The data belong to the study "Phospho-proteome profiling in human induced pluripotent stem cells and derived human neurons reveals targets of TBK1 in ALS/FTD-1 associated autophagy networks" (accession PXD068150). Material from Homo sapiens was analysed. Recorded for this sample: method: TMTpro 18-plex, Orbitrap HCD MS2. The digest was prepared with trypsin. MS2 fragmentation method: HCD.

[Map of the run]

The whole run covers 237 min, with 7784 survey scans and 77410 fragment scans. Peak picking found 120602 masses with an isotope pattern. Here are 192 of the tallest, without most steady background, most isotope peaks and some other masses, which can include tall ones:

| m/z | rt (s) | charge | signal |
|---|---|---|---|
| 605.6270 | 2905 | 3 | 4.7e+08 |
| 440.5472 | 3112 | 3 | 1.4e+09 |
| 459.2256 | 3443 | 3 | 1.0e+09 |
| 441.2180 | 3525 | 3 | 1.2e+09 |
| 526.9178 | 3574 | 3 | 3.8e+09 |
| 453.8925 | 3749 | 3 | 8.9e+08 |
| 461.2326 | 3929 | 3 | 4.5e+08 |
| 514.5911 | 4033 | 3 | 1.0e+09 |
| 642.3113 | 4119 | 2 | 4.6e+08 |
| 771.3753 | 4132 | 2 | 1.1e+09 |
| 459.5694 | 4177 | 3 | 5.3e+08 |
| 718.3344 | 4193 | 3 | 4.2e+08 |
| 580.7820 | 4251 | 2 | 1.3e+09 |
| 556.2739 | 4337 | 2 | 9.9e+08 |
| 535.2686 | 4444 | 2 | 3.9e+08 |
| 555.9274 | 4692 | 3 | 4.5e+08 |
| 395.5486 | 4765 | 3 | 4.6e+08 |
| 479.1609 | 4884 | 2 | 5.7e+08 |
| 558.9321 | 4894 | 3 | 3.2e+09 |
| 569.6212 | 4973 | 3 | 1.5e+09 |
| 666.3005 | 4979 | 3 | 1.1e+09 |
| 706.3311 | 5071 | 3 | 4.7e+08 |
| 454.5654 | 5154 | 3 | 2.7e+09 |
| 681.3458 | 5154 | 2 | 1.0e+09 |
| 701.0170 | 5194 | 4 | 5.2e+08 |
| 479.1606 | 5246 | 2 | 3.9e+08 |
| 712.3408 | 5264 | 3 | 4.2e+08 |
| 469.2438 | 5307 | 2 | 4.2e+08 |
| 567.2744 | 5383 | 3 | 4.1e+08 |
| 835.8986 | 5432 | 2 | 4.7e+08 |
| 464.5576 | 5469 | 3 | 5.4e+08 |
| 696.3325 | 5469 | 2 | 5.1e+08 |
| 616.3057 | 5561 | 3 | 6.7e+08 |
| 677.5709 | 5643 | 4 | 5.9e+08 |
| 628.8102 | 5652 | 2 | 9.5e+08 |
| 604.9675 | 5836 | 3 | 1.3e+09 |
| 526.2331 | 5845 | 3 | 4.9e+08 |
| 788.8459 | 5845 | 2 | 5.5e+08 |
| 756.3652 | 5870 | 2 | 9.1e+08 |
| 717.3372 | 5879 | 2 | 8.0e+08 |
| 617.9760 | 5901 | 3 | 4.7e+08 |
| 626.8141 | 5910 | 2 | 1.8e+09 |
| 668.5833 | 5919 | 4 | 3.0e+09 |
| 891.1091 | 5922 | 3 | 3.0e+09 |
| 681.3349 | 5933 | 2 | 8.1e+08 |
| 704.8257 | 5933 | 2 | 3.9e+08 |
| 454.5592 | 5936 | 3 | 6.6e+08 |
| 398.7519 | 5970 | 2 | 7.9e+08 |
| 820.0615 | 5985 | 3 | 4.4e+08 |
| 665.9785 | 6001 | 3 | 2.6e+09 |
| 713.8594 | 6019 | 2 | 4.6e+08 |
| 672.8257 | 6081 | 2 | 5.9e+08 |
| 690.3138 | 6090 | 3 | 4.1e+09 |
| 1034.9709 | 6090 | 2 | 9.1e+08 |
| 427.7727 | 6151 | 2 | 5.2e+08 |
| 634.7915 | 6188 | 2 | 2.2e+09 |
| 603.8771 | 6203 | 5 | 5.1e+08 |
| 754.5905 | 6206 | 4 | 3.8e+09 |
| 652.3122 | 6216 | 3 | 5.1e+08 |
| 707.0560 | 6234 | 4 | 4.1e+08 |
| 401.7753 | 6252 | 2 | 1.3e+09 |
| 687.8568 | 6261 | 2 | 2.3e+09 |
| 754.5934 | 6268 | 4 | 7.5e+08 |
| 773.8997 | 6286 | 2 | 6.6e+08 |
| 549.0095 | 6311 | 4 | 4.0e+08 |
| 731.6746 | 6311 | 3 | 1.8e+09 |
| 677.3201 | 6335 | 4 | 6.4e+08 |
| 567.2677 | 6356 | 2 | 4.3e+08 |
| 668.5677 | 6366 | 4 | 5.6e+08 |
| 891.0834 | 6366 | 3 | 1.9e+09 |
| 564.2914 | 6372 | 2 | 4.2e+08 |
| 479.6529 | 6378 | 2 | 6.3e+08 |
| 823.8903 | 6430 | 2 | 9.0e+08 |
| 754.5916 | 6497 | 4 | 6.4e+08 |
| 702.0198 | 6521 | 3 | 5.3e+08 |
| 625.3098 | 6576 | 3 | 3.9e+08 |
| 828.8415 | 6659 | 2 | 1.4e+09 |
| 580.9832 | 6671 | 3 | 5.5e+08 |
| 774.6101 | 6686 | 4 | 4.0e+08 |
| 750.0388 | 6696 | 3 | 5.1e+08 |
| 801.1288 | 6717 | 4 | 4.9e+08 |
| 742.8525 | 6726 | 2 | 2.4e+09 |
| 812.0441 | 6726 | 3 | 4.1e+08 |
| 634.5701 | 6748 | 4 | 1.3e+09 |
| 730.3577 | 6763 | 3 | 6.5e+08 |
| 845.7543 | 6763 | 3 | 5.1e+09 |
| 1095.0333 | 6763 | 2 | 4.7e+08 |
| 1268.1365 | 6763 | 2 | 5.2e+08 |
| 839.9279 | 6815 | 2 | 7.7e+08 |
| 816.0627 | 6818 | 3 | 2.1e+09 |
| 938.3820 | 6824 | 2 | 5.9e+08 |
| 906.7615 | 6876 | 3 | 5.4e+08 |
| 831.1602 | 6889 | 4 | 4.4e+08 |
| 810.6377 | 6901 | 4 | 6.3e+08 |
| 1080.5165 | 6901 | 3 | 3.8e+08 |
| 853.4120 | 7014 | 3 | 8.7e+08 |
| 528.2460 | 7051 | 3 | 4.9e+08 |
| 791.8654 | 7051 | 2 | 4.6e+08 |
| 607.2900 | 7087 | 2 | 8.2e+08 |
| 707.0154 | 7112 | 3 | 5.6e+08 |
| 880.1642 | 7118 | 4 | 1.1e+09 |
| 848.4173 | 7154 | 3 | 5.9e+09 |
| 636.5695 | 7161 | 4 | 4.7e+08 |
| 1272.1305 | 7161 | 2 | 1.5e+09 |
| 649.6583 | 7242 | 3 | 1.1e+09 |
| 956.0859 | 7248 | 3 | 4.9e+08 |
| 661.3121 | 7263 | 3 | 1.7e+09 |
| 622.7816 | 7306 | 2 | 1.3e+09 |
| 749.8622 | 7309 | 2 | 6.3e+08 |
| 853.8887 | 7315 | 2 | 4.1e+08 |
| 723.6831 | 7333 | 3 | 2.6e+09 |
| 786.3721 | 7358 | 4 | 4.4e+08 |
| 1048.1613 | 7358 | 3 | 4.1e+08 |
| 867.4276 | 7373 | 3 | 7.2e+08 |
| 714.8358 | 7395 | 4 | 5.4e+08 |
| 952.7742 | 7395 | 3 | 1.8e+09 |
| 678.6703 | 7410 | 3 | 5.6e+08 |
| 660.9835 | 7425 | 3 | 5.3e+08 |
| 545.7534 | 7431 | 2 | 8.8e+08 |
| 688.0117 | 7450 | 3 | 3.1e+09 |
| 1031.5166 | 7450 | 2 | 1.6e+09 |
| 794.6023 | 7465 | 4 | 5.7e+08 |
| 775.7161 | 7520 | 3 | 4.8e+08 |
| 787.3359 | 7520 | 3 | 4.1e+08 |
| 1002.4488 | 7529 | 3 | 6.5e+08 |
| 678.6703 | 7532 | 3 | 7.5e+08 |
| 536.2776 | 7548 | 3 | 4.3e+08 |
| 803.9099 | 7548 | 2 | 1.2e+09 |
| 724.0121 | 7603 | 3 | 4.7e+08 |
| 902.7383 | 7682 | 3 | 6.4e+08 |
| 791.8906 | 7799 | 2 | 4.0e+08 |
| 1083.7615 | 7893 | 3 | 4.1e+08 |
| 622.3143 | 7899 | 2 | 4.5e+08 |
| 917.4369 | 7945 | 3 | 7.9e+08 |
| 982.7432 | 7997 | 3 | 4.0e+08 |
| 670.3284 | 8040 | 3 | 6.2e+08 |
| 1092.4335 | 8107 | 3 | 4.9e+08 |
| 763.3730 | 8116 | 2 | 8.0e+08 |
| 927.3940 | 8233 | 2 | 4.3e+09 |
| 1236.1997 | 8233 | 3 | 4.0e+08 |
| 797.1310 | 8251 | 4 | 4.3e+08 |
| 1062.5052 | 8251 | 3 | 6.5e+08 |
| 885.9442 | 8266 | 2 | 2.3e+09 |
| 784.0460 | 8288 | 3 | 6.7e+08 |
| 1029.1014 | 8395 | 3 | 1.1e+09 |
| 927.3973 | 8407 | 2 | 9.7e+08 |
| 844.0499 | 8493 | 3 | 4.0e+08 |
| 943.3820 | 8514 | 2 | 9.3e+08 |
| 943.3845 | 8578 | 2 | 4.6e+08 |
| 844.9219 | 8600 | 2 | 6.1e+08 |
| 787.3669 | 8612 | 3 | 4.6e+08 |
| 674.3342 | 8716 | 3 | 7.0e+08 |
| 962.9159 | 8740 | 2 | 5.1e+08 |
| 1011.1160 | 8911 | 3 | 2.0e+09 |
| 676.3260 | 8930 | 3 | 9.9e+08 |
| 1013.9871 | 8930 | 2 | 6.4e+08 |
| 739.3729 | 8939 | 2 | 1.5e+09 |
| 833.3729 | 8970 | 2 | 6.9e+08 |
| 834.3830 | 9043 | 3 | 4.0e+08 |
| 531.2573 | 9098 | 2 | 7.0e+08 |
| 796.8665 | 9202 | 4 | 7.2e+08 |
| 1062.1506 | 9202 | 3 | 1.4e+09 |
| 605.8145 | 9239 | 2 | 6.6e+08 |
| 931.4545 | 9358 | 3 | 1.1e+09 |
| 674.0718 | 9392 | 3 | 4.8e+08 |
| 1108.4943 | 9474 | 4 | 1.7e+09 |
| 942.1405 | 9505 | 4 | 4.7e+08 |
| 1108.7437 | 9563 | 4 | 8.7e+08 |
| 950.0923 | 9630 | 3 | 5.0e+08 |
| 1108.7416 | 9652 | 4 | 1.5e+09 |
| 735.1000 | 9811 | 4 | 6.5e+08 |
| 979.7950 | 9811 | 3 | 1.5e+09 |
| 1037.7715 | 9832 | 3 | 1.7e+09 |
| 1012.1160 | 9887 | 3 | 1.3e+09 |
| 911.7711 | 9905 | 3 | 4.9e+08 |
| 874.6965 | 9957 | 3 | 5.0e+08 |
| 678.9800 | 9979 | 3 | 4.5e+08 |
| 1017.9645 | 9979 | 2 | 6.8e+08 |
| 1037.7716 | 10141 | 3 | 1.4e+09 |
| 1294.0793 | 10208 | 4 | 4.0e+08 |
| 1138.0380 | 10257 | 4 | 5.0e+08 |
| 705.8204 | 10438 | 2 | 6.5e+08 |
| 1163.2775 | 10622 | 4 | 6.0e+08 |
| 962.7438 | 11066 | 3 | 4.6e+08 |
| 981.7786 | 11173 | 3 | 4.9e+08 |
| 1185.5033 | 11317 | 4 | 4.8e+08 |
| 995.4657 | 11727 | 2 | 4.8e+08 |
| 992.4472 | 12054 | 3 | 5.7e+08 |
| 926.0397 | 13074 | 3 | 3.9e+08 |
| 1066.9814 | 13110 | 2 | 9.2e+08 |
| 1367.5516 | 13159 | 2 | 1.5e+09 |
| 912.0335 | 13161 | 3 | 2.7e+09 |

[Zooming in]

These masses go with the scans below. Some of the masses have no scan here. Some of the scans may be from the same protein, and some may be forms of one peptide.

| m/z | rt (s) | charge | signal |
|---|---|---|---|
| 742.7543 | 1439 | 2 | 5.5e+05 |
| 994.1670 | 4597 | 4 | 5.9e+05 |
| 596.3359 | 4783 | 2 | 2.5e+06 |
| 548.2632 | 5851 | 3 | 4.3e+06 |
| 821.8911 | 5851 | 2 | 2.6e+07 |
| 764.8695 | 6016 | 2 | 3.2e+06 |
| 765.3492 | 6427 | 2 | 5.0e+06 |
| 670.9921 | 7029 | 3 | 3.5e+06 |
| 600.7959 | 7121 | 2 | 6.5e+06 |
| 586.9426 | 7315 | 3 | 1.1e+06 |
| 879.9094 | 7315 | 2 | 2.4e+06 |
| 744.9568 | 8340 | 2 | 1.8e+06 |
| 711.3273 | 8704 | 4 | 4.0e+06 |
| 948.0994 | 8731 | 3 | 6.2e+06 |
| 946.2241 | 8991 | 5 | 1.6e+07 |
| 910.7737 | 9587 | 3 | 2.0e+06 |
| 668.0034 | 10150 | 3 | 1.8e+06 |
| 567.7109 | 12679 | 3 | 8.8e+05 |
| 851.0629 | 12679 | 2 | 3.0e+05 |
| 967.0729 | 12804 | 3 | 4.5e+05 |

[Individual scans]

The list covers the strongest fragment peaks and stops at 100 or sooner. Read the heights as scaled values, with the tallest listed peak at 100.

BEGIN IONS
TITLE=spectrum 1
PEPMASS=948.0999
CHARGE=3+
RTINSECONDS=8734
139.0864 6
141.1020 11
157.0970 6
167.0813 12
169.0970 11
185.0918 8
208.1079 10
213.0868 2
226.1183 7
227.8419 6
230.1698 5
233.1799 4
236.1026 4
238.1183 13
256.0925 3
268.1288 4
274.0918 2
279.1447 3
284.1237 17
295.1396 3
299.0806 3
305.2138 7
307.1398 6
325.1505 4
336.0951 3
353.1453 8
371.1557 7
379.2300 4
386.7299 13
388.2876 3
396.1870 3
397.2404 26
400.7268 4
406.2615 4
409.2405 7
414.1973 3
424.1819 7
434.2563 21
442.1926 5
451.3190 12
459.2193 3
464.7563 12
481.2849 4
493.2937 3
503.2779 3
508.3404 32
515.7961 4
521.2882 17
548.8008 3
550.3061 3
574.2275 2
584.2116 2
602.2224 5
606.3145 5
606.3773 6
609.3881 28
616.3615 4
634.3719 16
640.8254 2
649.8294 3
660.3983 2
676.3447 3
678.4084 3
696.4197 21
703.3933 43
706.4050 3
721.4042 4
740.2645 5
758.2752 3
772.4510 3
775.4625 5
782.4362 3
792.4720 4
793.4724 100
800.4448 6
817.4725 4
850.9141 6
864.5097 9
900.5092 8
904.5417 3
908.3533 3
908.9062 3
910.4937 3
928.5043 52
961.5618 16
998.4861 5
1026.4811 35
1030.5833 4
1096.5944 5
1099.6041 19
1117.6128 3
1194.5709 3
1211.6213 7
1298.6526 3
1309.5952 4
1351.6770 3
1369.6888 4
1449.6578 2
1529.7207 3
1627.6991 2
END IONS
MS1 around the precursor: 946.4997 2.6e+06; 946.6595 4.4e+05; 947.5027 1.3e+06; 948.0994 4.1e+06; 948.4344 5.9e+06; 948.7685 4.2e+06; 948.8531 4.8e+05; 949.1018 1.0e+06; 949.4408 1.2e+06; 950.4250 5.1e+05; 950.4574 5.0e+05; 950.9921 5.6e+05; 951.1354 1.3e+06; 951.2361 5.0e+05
Match: [+304.2071]-ESIS[+79.9663]PQPADSAC[+57.0215]SS[+79.9663]PAPSTGK[+304.2071] - 0.98
Fragment annotation: 793.4724 is y5 | 928.5043 is b6-H3PO4 | 703.3933 is b4-H3PO4 | 1026.4811 is b6 | 508.3404 is y2 | 609.3881 is y3 | 397.2404 is y5 2+ | 434.2563 is b1 | 696.4197 is y4 | 284.1237 is int PAD | 521.2882 is b2 | 634.3719 is b3 | 961.5618 is y7 | 167.0813 is int PS-H2O | 451.3190 is y1 | 141.1020 is int PA-CO | 169.0970 is int PA | 864.5097 is y6 | 185.0918 is int PS | 371.1557 is int PADS | 1211.6213 is b9-H3PO4 | 226.1183 is int PQ | 305.2138 is whole tag | 157.0970 is int PS-CO | 606.3773 is a3 | 800.4448 is b5-H3PO4 | 1096.5944 is b8-H3PO4 | 442.1926 is int PADSA | 602.2224 is int PADSAC[+57.0215] | 998.4861 is a6 | 775.4625 is y5-H2O | 1309.5952 is b9 | 1030.5833 is y8-H3PO4 | 481.2849 is y7 2+ | 1369.6888 is b11-H3PO4 | 406.2615 is a1 | 616.3615 is b3-H2O | 515.7961 is y8-H3PO4 2+ | 1529.7207 is b12-H3PO4 | 1117.6128 is y9-H3PO4 | 1298.6526 is b10-H3PO4 | 1194.5709 is b8 | 336.0951 is int S[+79.9663]PA | 908.9062 is y15 2+ | 503.2779 is b2-H2O | 678.4084 is y4-H2O | 493.2937 is a2 | 1449.6578 is b11-H2O | 1627.6991 is b12

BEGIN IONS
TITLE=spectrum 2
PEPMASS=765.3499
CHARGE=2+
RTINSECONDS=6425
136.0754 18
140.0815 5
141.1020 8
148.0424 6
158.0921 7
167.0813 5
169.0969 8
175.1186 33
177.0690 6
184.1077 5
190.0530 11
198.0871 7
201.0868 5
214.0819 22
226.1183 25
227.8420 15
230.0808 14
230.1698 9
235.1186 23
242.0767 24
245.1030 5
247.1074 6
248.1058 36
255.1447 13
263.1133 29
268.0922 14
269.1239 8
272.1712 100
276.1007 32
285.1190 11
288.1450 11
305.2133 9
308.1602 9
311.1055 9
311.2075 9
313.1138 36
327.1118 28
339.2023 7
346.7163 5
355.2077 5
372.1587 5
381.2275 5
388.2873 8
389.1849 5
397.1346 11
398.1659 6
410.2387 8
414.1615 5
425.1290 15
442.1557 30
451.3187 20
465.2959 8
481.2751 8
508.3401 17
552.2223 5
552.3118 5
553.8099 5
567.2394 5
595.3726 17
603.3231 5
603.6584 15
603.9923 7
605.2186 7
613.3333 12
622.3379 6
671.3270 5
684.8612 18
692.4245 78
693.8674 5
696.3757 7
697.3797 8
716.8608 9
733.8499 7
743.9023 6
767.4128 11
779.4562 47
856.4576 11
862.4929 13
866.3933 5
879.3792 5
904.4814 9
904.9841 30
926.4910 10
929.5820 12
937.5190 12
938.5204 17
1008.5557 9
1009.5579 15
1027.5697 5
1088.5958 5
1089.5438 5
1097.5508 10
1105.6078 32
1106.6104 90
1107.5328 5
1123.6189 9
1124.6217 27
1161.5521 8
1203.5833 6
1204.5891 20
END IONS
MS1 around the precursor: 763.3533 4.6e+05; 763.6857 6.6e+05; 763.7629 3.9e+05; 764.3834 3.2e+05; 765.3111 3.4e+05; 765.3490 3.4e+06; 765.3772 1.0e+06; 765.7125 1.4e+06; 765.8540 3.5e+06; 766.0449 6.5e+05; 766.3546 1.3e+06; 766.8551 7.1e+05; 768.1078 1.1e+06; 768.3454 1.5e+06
Match: [+42.0106]-M[+15.9949]HPAGLAAAAAGT[+79.9663]PR - 0.99
Fragment annotation: 272.1712 is y2 | 175.1186 is y1 | 1105.6078 is y13-H3PO4 | 263.1133 is b2-CH4SO | 327.1118 is b2 | 255.1447 is y2-NH3 | 937.5190 is y11-H3PO4 | 767.4128 is y9-H3PO4 | 190.0530 is b1 | 1008.5557 is y12-H3PO4 | 696.3757 is y8-H3PO4 | 158.0921 is y1-NH3 | 1203.5833 is y13 | 552.2223 is b5 | 355.2077 is y3-H3PO4

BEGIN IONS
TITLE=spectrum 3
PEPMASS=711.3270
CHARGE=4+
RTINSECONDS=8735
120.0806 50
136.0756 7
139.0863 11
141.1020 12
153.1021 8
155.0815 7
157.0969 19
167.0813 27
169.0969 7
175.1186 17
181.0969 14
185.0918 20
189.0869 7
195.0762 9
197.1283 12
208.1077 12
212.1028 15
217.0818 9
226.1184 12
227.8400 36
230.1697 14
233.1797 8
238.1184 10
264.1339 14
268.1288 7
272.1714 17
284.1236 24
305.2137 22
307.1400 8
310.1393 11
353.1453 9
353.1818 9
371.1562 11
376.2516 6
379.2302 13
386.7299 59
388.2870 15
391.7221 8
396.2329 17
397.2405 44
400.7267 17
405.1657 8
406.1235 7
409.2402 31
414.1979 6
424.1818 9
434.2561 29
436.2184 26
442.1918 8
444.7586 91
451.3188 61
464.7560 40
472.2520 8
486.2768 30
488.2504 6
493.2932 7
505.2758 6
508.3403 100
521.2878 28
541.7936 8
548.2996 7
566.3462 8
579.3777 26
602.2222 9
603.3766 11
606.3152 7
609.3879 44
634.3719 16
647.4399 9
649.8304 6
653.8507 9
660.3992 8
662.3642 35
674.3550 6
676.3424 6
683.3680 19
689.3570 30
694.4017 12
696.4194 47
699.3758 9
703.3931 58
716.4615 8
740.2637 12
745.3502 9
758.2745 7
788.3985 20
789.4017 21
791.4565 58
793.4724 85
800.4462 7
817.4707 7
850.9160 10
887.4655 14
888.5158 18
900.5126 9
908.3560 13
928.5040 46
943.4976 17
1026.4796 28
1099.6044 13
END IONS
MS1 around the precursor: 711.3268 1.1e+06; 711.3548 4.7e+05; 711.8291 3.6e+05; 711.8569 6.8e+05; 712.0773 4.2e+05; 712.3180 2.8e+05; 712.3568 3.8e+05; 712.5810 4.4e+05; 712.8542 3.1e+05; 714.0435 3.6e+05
The same neutral mass as scan 1, in a different charge state and at about the same time. The peaks in common include that scan's b3, b6, y1, y2, y3, y4, y5 and y5 2+.
Match: [+304.2071]-ESIS[+79.9663]PQPADSAC[+57.0215]SS[+79.9663]PAPSTGK[+304.2071] - 0.70 / [+304.2071]-ESIS[+79.9663]PQPADSAC[+57.0215]S[+79.9663]SPAPSTGK[+304.2071] - 0.25 / [+304.2071]-ESIS[+79.9663]PQPADS[+79.9663]AC[+57.0215]SSPAPSTGK[+304.2071] - 0.05
These differ only in where the modification sits.
Fragment annotation under the best match: 508.3403 is y2 | 793.4724 is y5 | 451.3188 is y1 | 703.3931 is b4-H3PO4 | 696.4194 is y4 | 928.5040 is b6-H3PO4 | 609.3879 is y3 | 397.2405 is y5 2+ | 434.2561 is b1 | 521.2878 is b2 | 1026.4796 is b6 | 284.1236 is int PAD | 305.2137 is whole tag | 634.3719 is b3 | 371.1562 is int PADS | 353.1818 is int PAPS | 602.2222 is int PADSAC[+57.0215] | 442.1918 is int PADSA | 800.4462 is b5-H3PO4 | 493.2932 is a2

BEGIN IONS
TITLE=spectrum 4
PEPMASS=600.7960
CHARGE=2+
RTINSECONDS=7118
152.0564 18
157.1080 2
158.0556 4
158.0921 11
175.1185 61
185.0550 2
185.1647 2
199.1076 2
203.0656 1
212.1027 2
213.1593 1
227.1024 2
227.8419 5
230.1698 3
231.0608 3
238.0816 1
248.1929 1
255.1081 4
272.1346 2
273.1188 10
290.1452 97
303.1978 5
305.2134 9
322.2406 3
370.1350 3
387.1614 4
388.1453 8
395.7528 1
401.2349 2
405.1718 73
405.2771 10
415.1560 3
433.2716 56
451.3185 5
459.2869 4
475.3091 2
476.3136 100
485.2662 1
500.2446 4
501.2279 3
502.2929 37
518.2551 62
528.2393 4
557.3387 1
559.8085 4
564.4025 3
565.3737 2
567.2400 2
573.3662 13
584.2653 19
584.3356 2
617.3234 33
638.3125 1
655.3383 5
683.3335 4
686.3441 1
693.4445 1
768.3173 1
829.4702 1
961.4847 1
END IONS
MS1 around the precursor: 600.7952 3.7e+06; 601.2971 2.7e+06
Match: [+304.2071]-QC[+47.9847]VIDDR - 0.90
Fragment annotation: 290.1452 is y2 | 405.1718 is y3 | 518.2551 is y4 | 175.1185 is y1 | 433.2716 is b1 | 617.3234 is y5 | 584.2653 is b2 | 158.0921 is y1-NH3 | 273.1188 is y2-NH3 | 405.2771 is a1 | 305.2134 is whole tag | 388.1453 is y3-NH3 | 655.3383 is a3 | 500.2446 is y4-H2O | 387.1614 is y3-H2O | 683.3335 is b3 | 231.0608 is int DD | 501.2279 is y4-NH3 | 272.1346 is y2-H2O | 185.1647 is int VI-CO | 567.2400 is b2-NH3 | 157.1080 is y1-H2O | 203.0656 is int DD-CO | 213.1593 is int VI | 768.3173 is y6

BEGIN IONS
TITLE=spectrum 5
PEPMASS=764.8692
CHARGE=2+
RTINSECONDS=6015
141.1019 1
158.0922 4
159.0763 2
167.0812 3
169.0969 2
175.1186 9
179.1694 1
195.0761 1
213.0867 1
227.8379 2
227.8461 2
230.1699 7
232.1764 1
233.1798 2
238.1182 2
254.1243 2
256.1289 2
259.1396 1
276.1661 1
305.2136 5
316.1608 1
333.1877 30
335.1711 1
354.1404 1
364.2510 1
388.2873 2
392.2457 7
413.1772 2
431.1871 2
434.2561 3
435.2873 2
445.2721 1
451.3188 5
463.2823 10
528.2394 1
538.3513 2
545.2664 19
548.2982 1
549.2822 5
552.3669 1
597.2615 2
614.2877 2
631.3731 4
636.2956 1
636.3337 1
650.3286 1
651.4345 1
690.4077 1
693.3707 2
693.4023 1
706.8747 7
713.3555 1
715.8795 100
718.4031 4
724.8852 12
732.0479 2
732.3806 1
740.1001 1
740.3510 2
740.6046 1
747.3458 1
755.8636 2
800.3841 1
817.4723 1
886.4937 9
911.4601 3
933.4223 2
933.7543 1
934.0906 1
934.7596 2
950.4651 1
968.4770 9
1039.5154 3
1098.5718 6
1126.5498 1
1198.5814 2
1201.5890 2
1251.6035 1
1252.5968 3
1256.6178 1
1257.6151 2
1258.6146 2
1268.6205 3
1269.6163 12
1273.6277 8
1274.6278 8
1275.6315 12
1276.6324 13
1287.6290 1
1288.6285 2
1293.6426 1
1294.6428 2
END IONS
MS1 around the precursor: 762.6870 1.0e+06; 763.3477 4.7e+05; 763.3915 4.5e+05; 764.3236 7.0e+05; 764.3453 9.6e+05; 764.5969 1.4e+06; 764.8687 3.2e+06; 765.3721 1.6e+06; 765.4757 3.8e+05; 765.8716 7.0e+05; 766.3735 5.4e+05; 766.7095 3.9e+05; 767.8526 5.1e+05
Match: [+304.2071]-SAPASVS[+79.9663]PDGTR - 0.99
Fragment annotation: 715.8795 is p-H3PO4 2+ | 333.1877 is y3 | 545.2664 is y5 | 463.2823 is b2 | 886.4937 is b7-H3PO4 | 175.1186 is y1 | 968.4770 is y10-H3PO4 | 392.2457 is b1 | 1098.5718 is b9-H3PO4 | 305.2136 is whole tag | 631.3731 is b4 | 718.4031 is b5 | 158.0922 is y1-NH3 | 1039.5154 is y11-H3PO4 | 435.2873 is a2 | 256.1289 is int PAS | 169.0969 is int AP | 614.2877 is y6-H3PO4 | 755.8636 is p-H2O 2+ | 431.1871 is y4-NH3 | 159.0763 is int AS | 238.1182 is int PAS-H2O | 800.3841 is y8-H3PO4 | 445.2721 is b2-H2O | 364.2510 is a1 | 141.1019 is int AP-CO | 213.0867 is int PD | 316.1608 is y3-NH3 | 276.1661 is y2 | 259.1396 is y2-NH3 | 713.3555 is y7-H3PO4 | 817.4723 is b6 | 528.2394 is y5-NH3 | 690.4077 is a5

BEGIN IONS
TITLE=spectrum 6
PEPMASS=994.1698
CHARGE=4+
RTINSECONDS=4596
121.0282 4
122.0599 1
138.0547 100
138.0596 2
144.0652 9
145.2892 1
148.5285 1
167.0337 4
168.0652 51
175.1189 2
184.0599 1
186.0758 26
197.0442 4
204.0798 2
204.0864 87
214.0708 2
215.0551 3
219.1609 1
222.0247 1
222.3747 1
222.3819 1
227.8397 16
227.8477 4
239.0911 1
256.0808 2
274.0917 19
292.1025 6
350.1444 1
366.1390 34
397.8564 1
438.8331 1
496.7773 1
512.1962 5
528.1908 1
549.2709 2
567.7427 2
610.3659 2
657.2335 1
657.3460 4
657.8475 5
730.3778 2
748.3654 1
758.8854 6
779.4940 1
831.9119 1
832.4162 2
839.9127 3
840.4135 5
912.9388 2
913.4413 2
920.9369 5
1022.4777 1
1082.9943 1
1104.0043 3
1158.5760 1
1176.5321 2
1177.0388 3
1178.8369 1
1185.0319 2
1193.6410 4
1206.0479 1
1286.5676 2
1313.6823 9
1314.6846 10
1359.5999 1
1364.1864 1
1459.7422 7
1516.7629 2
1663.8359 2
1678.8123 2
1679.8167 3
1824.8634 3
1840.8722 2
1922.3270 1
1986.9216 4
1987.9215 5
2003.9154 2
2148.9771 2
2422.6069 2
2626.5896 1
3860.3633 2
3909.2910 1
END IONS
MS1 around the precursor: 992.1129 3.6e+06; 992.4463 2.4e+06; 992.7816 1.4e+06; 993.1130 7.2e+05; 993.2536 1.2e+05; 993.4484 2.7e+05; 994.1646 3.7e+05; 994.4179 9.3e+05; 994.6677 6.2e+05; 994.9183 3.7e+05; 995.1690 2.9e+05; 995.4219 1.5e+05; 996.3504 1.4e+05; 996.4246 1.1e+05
Match: none found

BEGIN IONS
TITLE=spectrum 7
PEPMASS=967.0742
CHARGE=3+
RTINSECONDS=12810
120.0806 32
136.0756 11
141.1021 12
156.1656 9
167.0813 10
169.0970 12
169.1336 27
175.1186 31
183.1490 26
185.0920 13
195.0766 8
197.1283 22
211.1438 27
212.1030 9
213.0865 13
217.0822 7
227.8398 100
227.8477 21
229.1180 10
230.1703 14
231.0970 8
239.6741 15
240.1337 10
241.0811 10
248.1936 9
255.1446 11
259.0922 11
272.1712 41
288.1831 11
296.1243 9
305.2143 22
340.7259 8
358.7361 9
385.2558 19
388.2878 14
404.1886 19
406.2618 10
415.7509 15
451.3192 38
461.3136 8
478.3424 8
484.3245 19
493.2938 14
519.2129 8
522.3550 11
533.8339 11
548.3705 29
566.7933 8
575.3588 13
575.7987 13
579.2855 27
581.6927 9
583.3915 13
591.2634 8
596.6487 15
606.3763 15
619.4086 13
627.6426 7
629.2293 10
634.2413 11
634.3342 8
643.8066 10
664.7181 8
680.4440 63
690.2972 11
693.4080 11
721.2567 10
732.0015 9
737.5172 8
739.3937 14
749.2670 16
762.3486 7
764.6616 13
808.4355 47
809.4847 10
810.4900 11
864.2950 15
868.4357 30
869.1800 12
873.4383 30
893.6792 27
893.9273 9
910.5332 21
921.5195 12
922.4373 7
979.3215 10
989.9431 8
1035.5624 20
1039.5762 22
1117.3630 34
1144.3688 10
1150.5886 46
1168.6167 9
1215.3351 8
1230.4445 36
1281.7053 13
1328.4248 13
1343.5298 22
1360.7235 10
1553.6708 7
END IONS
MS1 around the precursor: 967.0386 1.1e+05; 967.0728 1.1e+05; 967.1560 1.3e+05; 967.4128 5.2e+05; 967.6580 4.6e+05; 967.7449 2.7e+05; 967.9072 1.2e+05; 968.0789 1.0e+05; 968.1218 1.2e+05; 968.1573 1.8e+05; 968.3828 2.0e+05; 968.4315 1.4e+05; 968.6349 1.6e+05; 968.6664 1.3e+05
Match: [+304.2071]-TSLSDLNDPIILS[+79.9663]S[+79.9663]DDDDDNDR - 0.99
Fragment annotation: 808.4355 is b5 | 1150.5886 is b8 | 175.1186 is y1 | 305.2143 is whole tag | 1035.5624 is b7 | 404.1886 is y3 | 749.2670 is y6 | 864.2950 is y7 | 606.3763 is b3 | 493.2938 is b2 | 1328.4248 is y11-H3PO4 | 921.5195 is b6 | 634.2413 is y5 | 693.4080 is b4 | 979.3215 is y8 | 1360.7235 is b10 | 406.2618 is b1 | 721.2567 is y12-H3PO4 2+ | 1215.3351 is y10-H3PO4 | 664.7181 is y11-H3PO4 2+ | 519.2129 is y4

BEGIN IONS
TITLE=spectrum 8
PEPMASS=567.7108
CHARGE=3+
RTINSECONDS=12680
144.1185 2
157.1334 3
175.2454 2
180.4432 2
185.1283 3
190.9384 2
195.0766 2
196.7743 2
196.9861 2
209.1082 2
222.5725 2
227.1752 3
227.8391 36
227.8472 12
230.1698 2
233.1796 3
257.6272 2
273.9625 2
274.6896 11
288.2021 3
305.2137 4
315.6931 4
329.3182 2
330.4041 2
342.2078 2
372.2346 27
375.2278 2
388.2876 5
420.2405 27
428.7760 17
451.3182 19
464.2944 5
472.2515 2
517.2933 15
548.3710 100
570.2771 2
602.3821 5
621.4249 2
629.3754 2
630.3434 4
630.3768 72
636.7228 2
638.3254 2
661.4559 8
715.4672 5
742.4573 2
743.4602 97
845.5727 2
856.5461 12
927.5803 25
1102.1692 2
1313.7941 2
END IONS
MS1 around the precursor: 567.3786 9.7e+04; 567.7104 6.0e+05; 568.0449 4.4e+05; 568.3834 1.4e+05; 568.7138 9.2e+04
Match: [+304.2071]-DPLLLAIIPK[+304.2071] - 0.99
Fragment annotation: 548.3710 is y2 | 743.4602 is b4 | 630.3768 is b3 | 420.2405 is b1 | 927.5803 is b6 | 451.3182 is y1 | 517.2933 is b2 | 856.5461 is b5 | 274.6896 is y2 2+ | 661.4559 is y3 | 602.3821 is a3 | 715.4672 is a4 | 305.2137 is whole tag | 157.1334 is int LA-CO | 227.1752 is int LL | 185.1283 is int LA | 845.5727 is y5

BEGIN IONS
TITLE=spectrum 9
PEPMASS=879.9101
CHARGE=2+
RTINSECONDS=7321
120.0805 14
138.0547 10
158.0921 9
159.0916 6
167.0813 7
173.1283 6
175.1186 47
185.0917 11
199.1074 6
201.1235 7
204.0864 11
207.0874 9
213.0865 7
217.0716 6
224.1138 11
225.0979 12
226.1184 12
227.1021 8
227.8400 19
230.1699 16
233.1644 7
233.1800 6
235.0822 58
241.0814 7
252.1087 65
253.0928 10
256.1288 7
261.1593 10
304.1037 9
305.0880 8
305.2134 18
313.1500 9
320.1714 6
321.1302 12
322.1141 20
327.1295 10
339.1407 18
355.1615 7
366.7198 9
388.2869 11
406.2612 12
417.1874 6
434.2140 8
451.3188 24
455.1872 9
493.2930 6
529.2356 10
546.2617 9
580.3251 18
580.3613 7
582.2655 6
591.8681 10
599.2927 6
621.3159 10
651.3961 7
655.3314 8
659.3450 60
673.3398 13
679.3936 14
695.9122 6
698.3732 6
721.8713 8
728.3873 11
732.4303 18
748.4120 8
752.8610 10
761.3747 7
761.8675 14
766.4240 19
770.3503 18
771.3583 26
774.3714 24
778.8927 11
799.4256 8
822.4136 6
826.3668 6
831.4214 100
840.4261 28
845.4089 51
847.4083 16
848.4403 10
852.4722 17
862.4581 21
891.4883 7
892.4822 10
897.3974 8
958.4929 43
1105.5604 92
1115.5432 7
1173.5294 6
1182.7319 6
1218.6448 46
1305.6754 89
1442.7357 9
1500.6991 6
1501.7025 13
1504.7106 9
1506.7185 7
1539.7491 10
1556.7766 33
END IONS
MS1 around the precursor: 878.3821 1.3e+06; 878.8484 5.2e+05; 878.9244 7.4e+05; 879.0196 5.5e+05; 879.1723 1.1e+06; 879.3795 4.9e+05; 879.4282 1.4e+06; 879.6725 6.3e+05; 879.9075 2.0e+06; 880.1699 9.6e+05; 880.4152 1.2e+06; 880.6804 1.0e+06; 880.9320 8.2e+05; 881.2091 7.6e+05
Match: [+42.0106]-AAAGWRDGS[+79.9663]GQEK[+304.2071] - 0.90
Fragment annotation: 451.3188 is y1 | 305.2134 is whole tag | 770.3503 is b7 | 185.0917 is b2 | 313.1500 is b4 | 655.3314 is b6 | 748.4120 is y4-NH3 | 580.3613 is y2 | 256.1288 is b3 | 891.4883 is y6-H3PO4 | 167.0813 is b2-H2O | 159.0916 is W immonium

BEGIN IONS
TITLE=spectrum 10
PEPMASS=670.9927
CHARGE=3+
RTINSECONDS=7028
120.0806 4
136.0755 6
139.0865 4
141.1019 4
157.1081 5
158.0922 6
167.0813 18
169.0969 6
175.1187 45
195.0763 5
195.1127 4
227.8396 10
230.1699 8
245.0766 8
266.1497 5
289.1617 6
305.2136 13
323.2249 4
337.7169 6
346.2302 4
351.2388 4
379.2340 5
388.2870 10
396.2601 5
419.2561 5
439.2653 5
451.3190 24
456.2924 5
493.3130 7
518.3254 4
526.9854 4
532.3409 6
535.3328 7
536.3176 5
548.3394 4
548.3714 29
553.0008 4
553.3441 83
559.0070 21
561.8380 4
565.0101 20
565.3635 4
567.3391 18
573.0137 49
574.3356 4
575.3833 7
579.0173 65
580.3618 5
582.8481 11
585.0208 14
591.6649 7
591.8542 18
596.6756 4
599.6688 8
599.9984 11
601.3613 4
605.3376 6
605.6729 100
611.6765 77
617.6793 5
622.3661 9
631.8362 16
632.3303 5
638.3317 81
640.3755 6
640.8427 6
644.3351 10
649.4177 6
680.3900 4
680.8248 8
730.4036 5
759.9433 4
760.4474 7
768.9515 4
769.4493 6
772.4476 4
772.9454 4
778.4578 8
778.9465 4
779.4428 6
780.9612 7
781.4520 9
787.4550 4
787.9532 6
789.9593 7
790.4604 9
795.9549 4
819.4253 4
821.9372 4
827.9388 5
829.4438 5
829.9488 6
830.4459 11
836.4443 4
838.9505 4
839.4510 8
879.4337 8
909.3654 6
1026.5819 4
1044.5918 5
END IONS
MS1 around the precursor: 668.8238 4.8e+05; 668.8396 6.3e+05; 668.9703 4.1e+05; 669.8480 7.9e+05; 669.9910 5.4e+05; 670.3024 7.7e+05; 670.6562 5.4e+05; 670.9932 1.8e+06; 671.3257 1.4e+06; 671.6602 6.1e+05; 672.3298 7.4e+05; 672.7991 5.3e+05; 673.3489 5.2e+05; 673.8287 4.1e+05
Match: none found

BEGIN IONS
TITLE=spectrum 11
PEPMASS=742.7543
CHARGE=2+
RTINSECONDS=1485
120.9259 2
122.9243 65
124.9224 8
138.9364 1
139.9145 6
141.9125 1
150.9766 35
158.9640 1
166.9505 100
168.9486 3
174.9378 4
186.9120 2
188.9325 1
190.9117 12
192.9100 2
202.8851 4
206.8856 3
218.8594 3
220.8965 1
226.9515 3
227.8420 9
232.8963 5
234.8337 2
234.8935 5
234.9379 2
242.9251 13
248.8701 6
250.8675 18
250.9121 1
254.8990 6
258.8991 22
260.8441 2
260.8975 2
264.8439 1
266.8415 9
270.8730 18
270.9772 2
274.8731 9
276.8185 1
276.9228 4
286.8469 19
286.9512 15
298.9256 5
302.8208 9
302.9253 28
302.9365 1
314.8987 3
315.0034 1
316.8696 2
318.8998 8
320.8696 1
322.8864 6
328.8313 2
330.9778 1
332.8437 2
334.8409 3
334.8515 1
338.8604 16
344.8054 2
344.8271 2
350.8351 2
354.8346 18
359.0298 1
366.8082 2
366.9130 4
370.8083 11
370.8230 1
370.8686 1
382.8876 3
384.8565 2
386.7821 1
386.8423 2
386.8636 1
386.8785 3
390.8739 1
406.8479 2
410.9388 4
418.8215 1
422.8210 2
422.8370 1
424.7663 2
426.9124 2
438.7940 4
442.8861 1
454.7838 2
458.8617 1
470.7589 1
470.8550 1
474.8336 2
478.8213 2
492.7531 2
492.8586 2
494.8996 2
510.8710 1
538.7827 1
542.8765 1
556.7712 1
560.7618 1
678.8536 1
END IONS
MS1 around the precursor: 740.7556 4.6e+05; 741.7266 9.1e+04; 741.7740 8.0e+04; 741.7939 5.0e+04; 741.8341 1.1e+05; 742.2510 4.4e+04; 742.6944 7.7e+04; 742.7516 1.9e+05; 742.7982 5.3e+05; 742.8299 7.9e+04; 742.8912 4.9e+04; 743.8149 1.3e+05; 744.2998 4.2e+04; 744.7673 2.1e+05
Match: no peptide assigned

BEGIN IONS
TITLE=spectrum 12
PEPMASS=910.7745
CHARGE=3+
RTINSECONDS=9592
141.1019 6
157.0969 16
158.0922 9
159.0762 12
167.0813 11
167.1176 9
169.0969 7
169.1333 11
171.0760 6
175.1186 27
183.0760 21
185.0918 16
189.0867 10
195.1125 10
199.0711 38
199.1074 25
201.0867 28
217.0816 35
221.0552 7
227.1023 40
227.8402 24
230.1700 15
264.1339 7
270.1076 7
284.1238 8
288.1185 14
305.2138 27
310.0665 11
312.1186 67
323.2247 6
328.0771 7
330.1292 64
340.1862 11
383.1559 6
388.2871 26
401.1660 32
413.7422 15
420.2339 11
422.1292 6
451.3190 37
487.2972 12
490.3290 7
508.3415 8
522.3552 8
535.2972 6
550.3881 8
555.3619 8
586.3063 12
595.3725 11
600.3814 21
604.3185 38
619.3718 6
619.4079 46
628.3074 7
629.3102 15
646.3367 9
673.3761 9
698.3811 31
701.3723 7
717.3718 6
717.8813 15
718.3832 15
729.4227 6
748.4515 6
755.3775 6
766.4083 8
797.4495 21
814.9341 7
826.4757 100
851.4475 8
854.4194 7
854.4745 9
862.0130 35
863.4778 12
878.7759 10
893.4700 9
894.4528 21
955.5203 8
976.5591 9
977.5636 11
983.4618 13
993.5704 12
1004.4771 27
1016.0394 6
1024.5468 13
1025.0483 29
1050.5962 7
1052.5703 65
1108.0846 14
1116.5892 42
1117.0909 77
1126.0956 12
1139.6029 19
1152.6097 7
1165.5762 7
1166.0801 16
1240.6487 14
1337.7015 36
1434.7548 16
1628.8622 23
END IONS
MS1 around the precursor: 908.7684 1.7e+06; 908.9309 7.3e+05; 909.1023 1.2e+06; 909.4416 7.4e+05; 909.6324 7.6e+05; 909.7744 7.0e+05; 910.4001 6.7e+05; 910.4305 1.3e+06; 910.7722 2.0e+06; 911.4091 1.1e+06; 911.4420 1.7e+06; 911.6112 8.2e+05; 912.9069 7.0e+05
Match: [+42.0106]-ASEAPSPPRS[+79.9663]PPPPTSPEPELAQLR - 0.90 / [+42.0106]-ASEAPS[+79.9663]PPRSPPPPTSPEPELAQLR - 0.10
These differ only in where the modification sits.
Fragment annotation under the best match: 826.4757 is y7 | 1117.0909 is y21-H3PO4 2+ iso1 | 312.1186 is b3-H2O | 1052.5703 is y9 | 330.1292 is b3 | 1116.5892 is y21-H3PO4 2+ | 1337.7015 is y12 | 401.1660 is b4 | 1025.0483 is y19-H3PO4 2+ iso1 | 201.0867 is b2 | 175.1186 is y1 | 1004.4771 is b10-H3PO4 | 1628.8622 is y15 | 183.0760 is b2-H2O | 600.3814 is y5 | 1139.6029 is y10 | 1434.7548 is y13 | 1166.0801 is y21 2+ iso1 | 413.7422 is y7 2+ | 718.3832 is y13 2+ iso1 | 717.8813 is y13 2+ | 288.1185 is int SEA | 1240.6487 is y11 | 1024.5468 is y19-H3PO4 2+ | 487.2972 is y4 | 340.1862 is int PEL | 158.0922 is y1-NH3 | 766.4083 is y14 2+ | 955.5203 is y8 | 270.1076 is int SEA-H2O | 1165.5762 is y21 2+ | 814.9341 is y15 2+ | 535.2972 is int PSPPR | 729.4227 is y6 | 383.1559 is b4-H2O

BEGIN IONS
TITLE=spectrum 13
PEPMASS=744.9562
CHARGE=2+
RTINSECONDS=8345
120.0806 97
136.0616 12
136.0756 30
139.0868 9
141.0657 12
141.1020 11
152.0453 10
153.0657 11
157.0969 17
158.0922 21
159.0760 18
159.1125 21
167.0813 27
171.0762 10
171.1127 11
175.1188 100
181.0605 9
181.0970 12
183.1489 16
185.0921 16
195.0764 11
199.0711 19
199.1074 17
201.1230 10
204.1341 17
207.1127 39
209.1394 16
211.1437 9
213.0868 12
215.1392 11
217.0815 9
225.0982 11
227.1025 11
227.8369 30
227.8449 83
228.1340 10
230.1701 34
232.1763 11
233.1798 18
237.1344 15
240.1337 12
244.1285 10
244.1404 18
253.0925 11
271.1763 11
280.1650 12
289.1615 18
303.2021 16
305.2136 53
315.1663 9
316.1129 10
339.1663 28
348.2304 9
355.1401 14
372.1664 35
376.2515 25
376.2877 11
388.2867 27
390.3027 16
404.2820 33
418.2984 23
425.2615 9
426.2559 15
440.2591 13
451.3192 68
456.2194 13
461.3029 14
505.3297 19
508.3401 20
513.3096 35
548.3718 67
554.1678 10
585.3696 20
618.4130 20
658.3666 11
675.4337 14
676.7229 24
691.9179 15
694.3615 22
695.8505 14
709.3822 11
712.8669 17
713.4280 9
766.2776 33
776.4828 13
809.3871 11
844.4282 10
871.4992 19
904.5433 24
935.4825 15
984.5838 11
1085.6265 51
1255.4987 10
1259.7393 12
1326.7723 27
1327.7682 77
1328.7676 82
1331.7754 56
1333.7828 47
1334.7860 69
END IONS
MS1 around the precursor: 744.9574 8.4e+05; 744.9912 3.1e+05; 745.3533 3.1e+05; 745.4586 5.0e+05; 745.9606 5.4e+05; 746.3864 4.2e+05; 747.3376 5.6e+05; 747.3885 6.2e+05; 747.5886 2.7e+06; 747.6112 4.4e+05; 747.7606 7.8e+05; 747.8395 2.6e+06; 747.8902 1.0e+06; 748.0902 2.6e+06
Match: [+304.2071]-VTLGTQPTVLR - 0.99
Fragment annotation: 175.1188 is y1 | 305.2136 is whole tag | 1085.6265 is y10 | 404.2820 is b1 | 904.5433 is b6 | 158.0922 is y1-NH3 | 618.4130 is b3 | 585.3696 is y5 | 871.4992 is y8 | 505.3297 is b2 | 675.4337 is b4 | 776.4828 is b5 | 984.5838 is y9 | 271.1763 is y2-NH3 | 376.2877 is a1 | 713.4280 is y6

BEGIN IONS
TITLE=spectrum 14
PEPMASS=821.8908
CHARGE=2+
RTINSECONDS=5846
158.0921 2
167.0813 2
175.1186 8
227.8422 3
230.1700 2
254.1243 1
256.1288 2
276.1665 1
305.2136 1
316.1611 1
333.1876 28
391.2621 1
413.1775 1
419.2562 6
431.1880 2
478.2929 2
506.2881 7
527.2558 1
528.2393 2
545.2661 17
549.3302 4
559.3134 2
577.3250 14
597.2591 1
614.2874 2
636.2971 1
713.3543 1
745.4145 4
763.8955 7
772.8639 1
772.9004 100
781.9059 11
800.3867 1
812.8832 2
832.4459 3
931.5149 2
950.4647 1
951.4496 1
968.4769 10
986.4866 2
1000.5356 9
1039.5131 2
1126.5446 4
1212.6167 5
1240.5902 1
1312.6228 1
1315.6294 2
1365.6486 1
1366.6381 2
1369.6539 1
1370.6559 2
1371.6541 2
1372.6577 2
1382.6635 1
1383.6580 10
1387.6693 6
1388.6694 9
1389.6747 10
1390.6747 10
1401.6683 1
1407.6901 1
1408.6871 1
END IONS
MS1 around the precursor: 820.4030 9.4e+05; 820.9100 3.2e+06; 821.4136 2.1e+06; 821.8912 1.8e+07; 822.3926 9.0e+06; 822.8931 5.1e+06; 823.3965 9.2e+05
Compared with scan 5, this peptide measures about 114.04 Da heavier. Recurring here: scan 5's y1, y2, y3 and y5. Moved by the same mass: that scan's b1 to 506.2881 (b2 here), b2 to 577.3250 (b3 here), b4 to 745.4145 (b5 here), b5 to 832.4459 (b6 here), b6 to 931.5149 (b7 here).
Match: [+304.2071]-NSAPASVS[+79.9663]PDGTR - 0.99
Fragment annotation: 772.9004 is p-H3PO4 2+ | 333.1876 is y3 | 545.2661 is y5 | 577.3250 is b3 | 968.4769 is y10-H3PO4 | 1000.5356 is b8-H3PO4 | 175.1186 is y1 | 506.2881 is b2 | 419.2562 is b1 | 1212.6167 is b10-H3PO4 | 1126.5446 is y12-H3PO4 | 549.3302 is a3 | 745.4145 is b5 | 832.4459 is b6 | 158.0921 is y1-NH3 | 614.2874 is y6-H3PO4 | 1039.5131 is y11-H3PO4 | 478.2929 is a2 | 812.8832 is p-H2O 2+ | 931.5149 is b7 | 431.1880 is y4-NH3 | 528.2393 is y5-NH3 | 256.1288 is int SAP | 559.3134 is b3-H2O | 713.3543 is y7-H3PO4 | 800.3867 is y8-H3PO4 | 316.1611 is y3-NH3 | 305.2136 is whole tag | 391.2621 is a1 | 527.2558 is y5-H2O | 276.1665 is y2

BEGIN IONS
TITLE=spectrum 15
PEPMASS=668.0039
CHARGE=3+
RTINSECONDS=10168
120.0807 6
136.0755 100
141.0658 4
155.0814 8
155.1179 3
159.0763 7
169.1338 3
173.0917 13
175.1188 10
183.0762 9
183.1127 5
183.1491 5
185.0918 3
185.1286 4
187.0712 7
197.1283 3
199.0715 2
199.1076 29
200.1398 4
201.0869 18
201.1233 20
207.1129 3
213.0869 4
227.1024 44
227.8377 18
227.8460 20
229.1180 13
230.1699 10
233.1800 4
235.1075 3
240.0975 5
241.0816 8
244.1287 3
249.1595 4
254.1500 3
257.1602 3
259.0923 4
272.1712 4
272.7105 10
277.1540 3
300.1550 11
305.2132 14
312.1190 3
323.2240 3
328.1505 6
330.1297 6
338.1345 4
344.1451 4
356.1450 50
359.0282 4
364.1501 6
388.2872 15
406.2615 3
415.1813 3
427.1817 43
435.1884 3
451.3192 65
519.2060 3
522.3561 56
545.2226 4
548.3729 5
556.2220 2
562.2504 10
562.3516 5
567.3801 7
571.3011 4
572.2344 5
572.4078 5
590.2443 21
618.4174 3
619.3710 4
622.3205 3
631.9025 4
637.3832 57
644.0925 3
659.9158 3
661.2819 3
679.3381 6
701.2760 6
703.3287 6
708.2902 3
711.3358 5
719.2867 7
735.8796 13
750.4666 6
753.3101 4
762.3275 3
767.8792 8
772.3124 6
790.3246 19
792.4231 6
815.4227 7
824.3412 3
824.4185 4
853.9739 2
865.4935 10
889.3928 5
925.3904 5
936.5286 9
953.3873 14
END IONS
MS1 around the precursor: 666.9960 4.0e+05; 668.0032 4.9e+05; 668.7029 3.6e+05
Match: not identified

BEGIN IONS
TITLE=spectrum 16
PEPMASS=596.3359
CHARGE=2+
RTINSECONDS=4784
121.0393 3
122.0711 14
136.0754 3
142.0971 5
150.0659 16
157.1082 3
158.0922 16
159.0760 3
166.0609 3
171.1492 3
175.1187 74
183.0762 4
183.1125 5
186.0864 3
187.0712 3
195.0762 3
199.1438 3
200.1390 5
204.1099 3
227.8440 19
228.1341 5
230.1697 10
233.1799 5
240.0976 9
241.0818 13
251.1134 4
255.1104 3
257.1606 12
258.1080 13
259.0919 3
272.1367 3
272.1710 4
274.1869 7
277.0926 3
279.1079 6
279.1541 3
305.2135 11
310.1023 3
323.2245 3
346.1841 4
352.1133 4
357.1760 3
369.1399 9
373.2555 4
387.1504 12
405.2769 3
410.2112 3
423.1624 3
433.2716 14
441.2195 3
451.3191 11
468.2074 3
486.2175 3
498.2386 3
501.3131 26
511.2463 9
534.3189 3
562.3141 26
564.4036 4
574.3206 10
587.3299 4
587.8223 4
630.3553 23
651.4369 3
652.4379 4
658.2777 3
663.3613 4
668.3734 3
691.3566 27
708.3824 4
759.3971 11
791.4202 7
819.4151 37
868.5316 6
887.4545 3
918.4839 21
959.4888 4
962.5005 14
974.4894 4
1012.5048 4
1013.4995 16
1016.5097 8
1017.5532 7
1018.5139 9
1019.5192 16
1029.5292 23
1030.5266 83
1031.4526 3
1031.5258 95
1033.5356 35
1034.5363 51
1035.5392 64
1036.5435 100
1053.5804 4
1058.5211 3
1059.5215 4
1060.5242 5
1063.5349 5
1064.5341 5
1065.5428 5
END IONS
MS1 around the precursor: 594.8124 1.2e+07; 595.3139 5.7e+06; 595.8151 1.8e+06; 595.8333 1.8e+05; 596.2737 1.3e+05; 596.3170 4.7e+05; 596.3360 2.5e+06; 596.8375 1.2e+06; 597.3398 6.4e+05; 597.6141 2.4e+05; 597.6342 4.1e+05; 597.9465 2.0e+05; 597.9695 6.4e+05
Match: [+304.2071]-QEEQVVR - 0.99
Fragment annotation: 175.1187 is y1 | 819.4151 is b4 | 691.3566 is b3 | 501.3131 is y4 | 562.3141 is b2 | 630.3553 is y5 | 918.4839 is b5 | 158.0922 is y1-NH3 | 433.2716 is b1 | 257.1606 is y2-NH3 | 387.1504 is int EEQ | 305.2135 is whole tag | 759.3971 is y6 | 369.1399 is int EEQ-H2O | 274.1869 is y2 | 791.4202 is a4 | 1017.5532 is b6 | 373.2555 is y3 | 663.3613 is a3 | 587.8223 is p-NH3 2+ | 587.3299 is p-H2O 2+ | 534.3189 is a2 | 157.1082 is y1-H2O | 405.2769 is a1 | 357.1760 is int EQV | 486.2175 is int EEQV

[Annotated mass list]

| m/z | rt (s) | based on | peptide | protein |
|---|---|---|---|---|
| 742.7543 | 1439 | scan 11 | not assigned | - |
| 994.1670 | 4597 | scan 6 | not assigned | - |
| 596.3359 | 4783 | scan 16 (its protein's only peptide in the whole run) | [+304.2071]-QEEQVVR | TBL3 (rests on one peptide) |
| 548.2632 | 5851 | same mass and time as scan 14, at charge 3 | [+304.2071]-NSAPASVS[+79.9663]PDGTR | DOCK4 |
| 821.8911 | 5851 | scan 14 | [+304.2071]-NSAPASVS[+79.9663]PDGTR | DOCK4 |
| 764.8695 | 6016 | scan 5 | [+304.2071]-SAPASVS[+79.9663]PDGTR | DOCK4 |
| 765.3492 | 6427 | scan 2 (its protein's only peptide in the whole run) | [+42.0106]-M[+15.9949]HPAGLAAAAAGT[+79.9663]PR | YIF1B (rests on one peptide) |
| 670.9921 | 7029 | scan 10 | not assigned | - |
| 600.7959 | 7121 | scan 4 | [+304.2071]-QC[+47.9847]VIDDR | RRAS2 |
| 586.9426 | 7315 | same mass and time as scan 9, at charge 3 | [+42.0106]-AAAGWRDGS[+79.9663]GQEK[+304.2071] | RRAS2 |
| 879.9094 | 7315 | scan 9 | [+42.0106]-AAAGWRDGS[+79.9663]GQEK[+304.2071] | RRAS2 |
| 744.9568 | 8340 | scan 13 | [+304.2071]-VTLGTQPTVLR | DDB1 |
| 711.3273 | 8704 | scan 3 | [+304.2071]-ESIS[+79.9663]PQPADSAC[+57.0215]SS[+79.9663]PAPSTGK[+304.2071] (site uncertain) | SENP6 |
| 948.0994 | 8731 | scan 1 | [+304.2071]-ESIS[+79.9663]PQPADSAC[+57.0215]SS[+79.9663]PAPSTGK[+304.2071] | SENP6 |
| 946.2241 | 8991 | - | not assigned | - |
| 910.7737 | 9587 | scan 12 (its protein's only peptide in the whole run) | [+42.0106]-ASEAPSPPRS[+79.9663]PPPPTSPEPELAQLR (site uncertain) | AGGF1 (rests on one peptide) |
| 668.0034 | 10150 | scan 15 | not assigned | - |
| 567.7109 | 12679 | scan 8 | [+304.2071]-DPLLLAIIPK[+304.2071] | XPO5 |
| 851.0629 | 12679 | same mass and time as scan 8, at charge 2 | [+304.2071]-DPLLLAIIPK[+304.2071] | XPO5 |
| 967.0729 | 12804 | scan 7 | [+304.2071]-TSLSDLNDPIILS[+79.9663]S[+79.9663]DDDDDNDR | SENP6 |

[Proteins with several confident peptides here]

- Scans 1, 3 and 7: 2 peptides of Sentrin-specific protease 6 (SENP6, Q9GZR1). These scans cover residues 323-344 and 349-369 of its 1112 residues.
- Scans 4 and 9: 2 peptides of Ras-related protein R-Ras2 (RRAS2, P62070). These scans cover residues 2-14 and 54-60 of its 204 residues.
- Scans 5 and 14: 2 peptides of Dedicator of cytokinesis protein 4 (DOCK4, Q8N1I0). These scans cover residues 1613-1625 of its 1966 residues.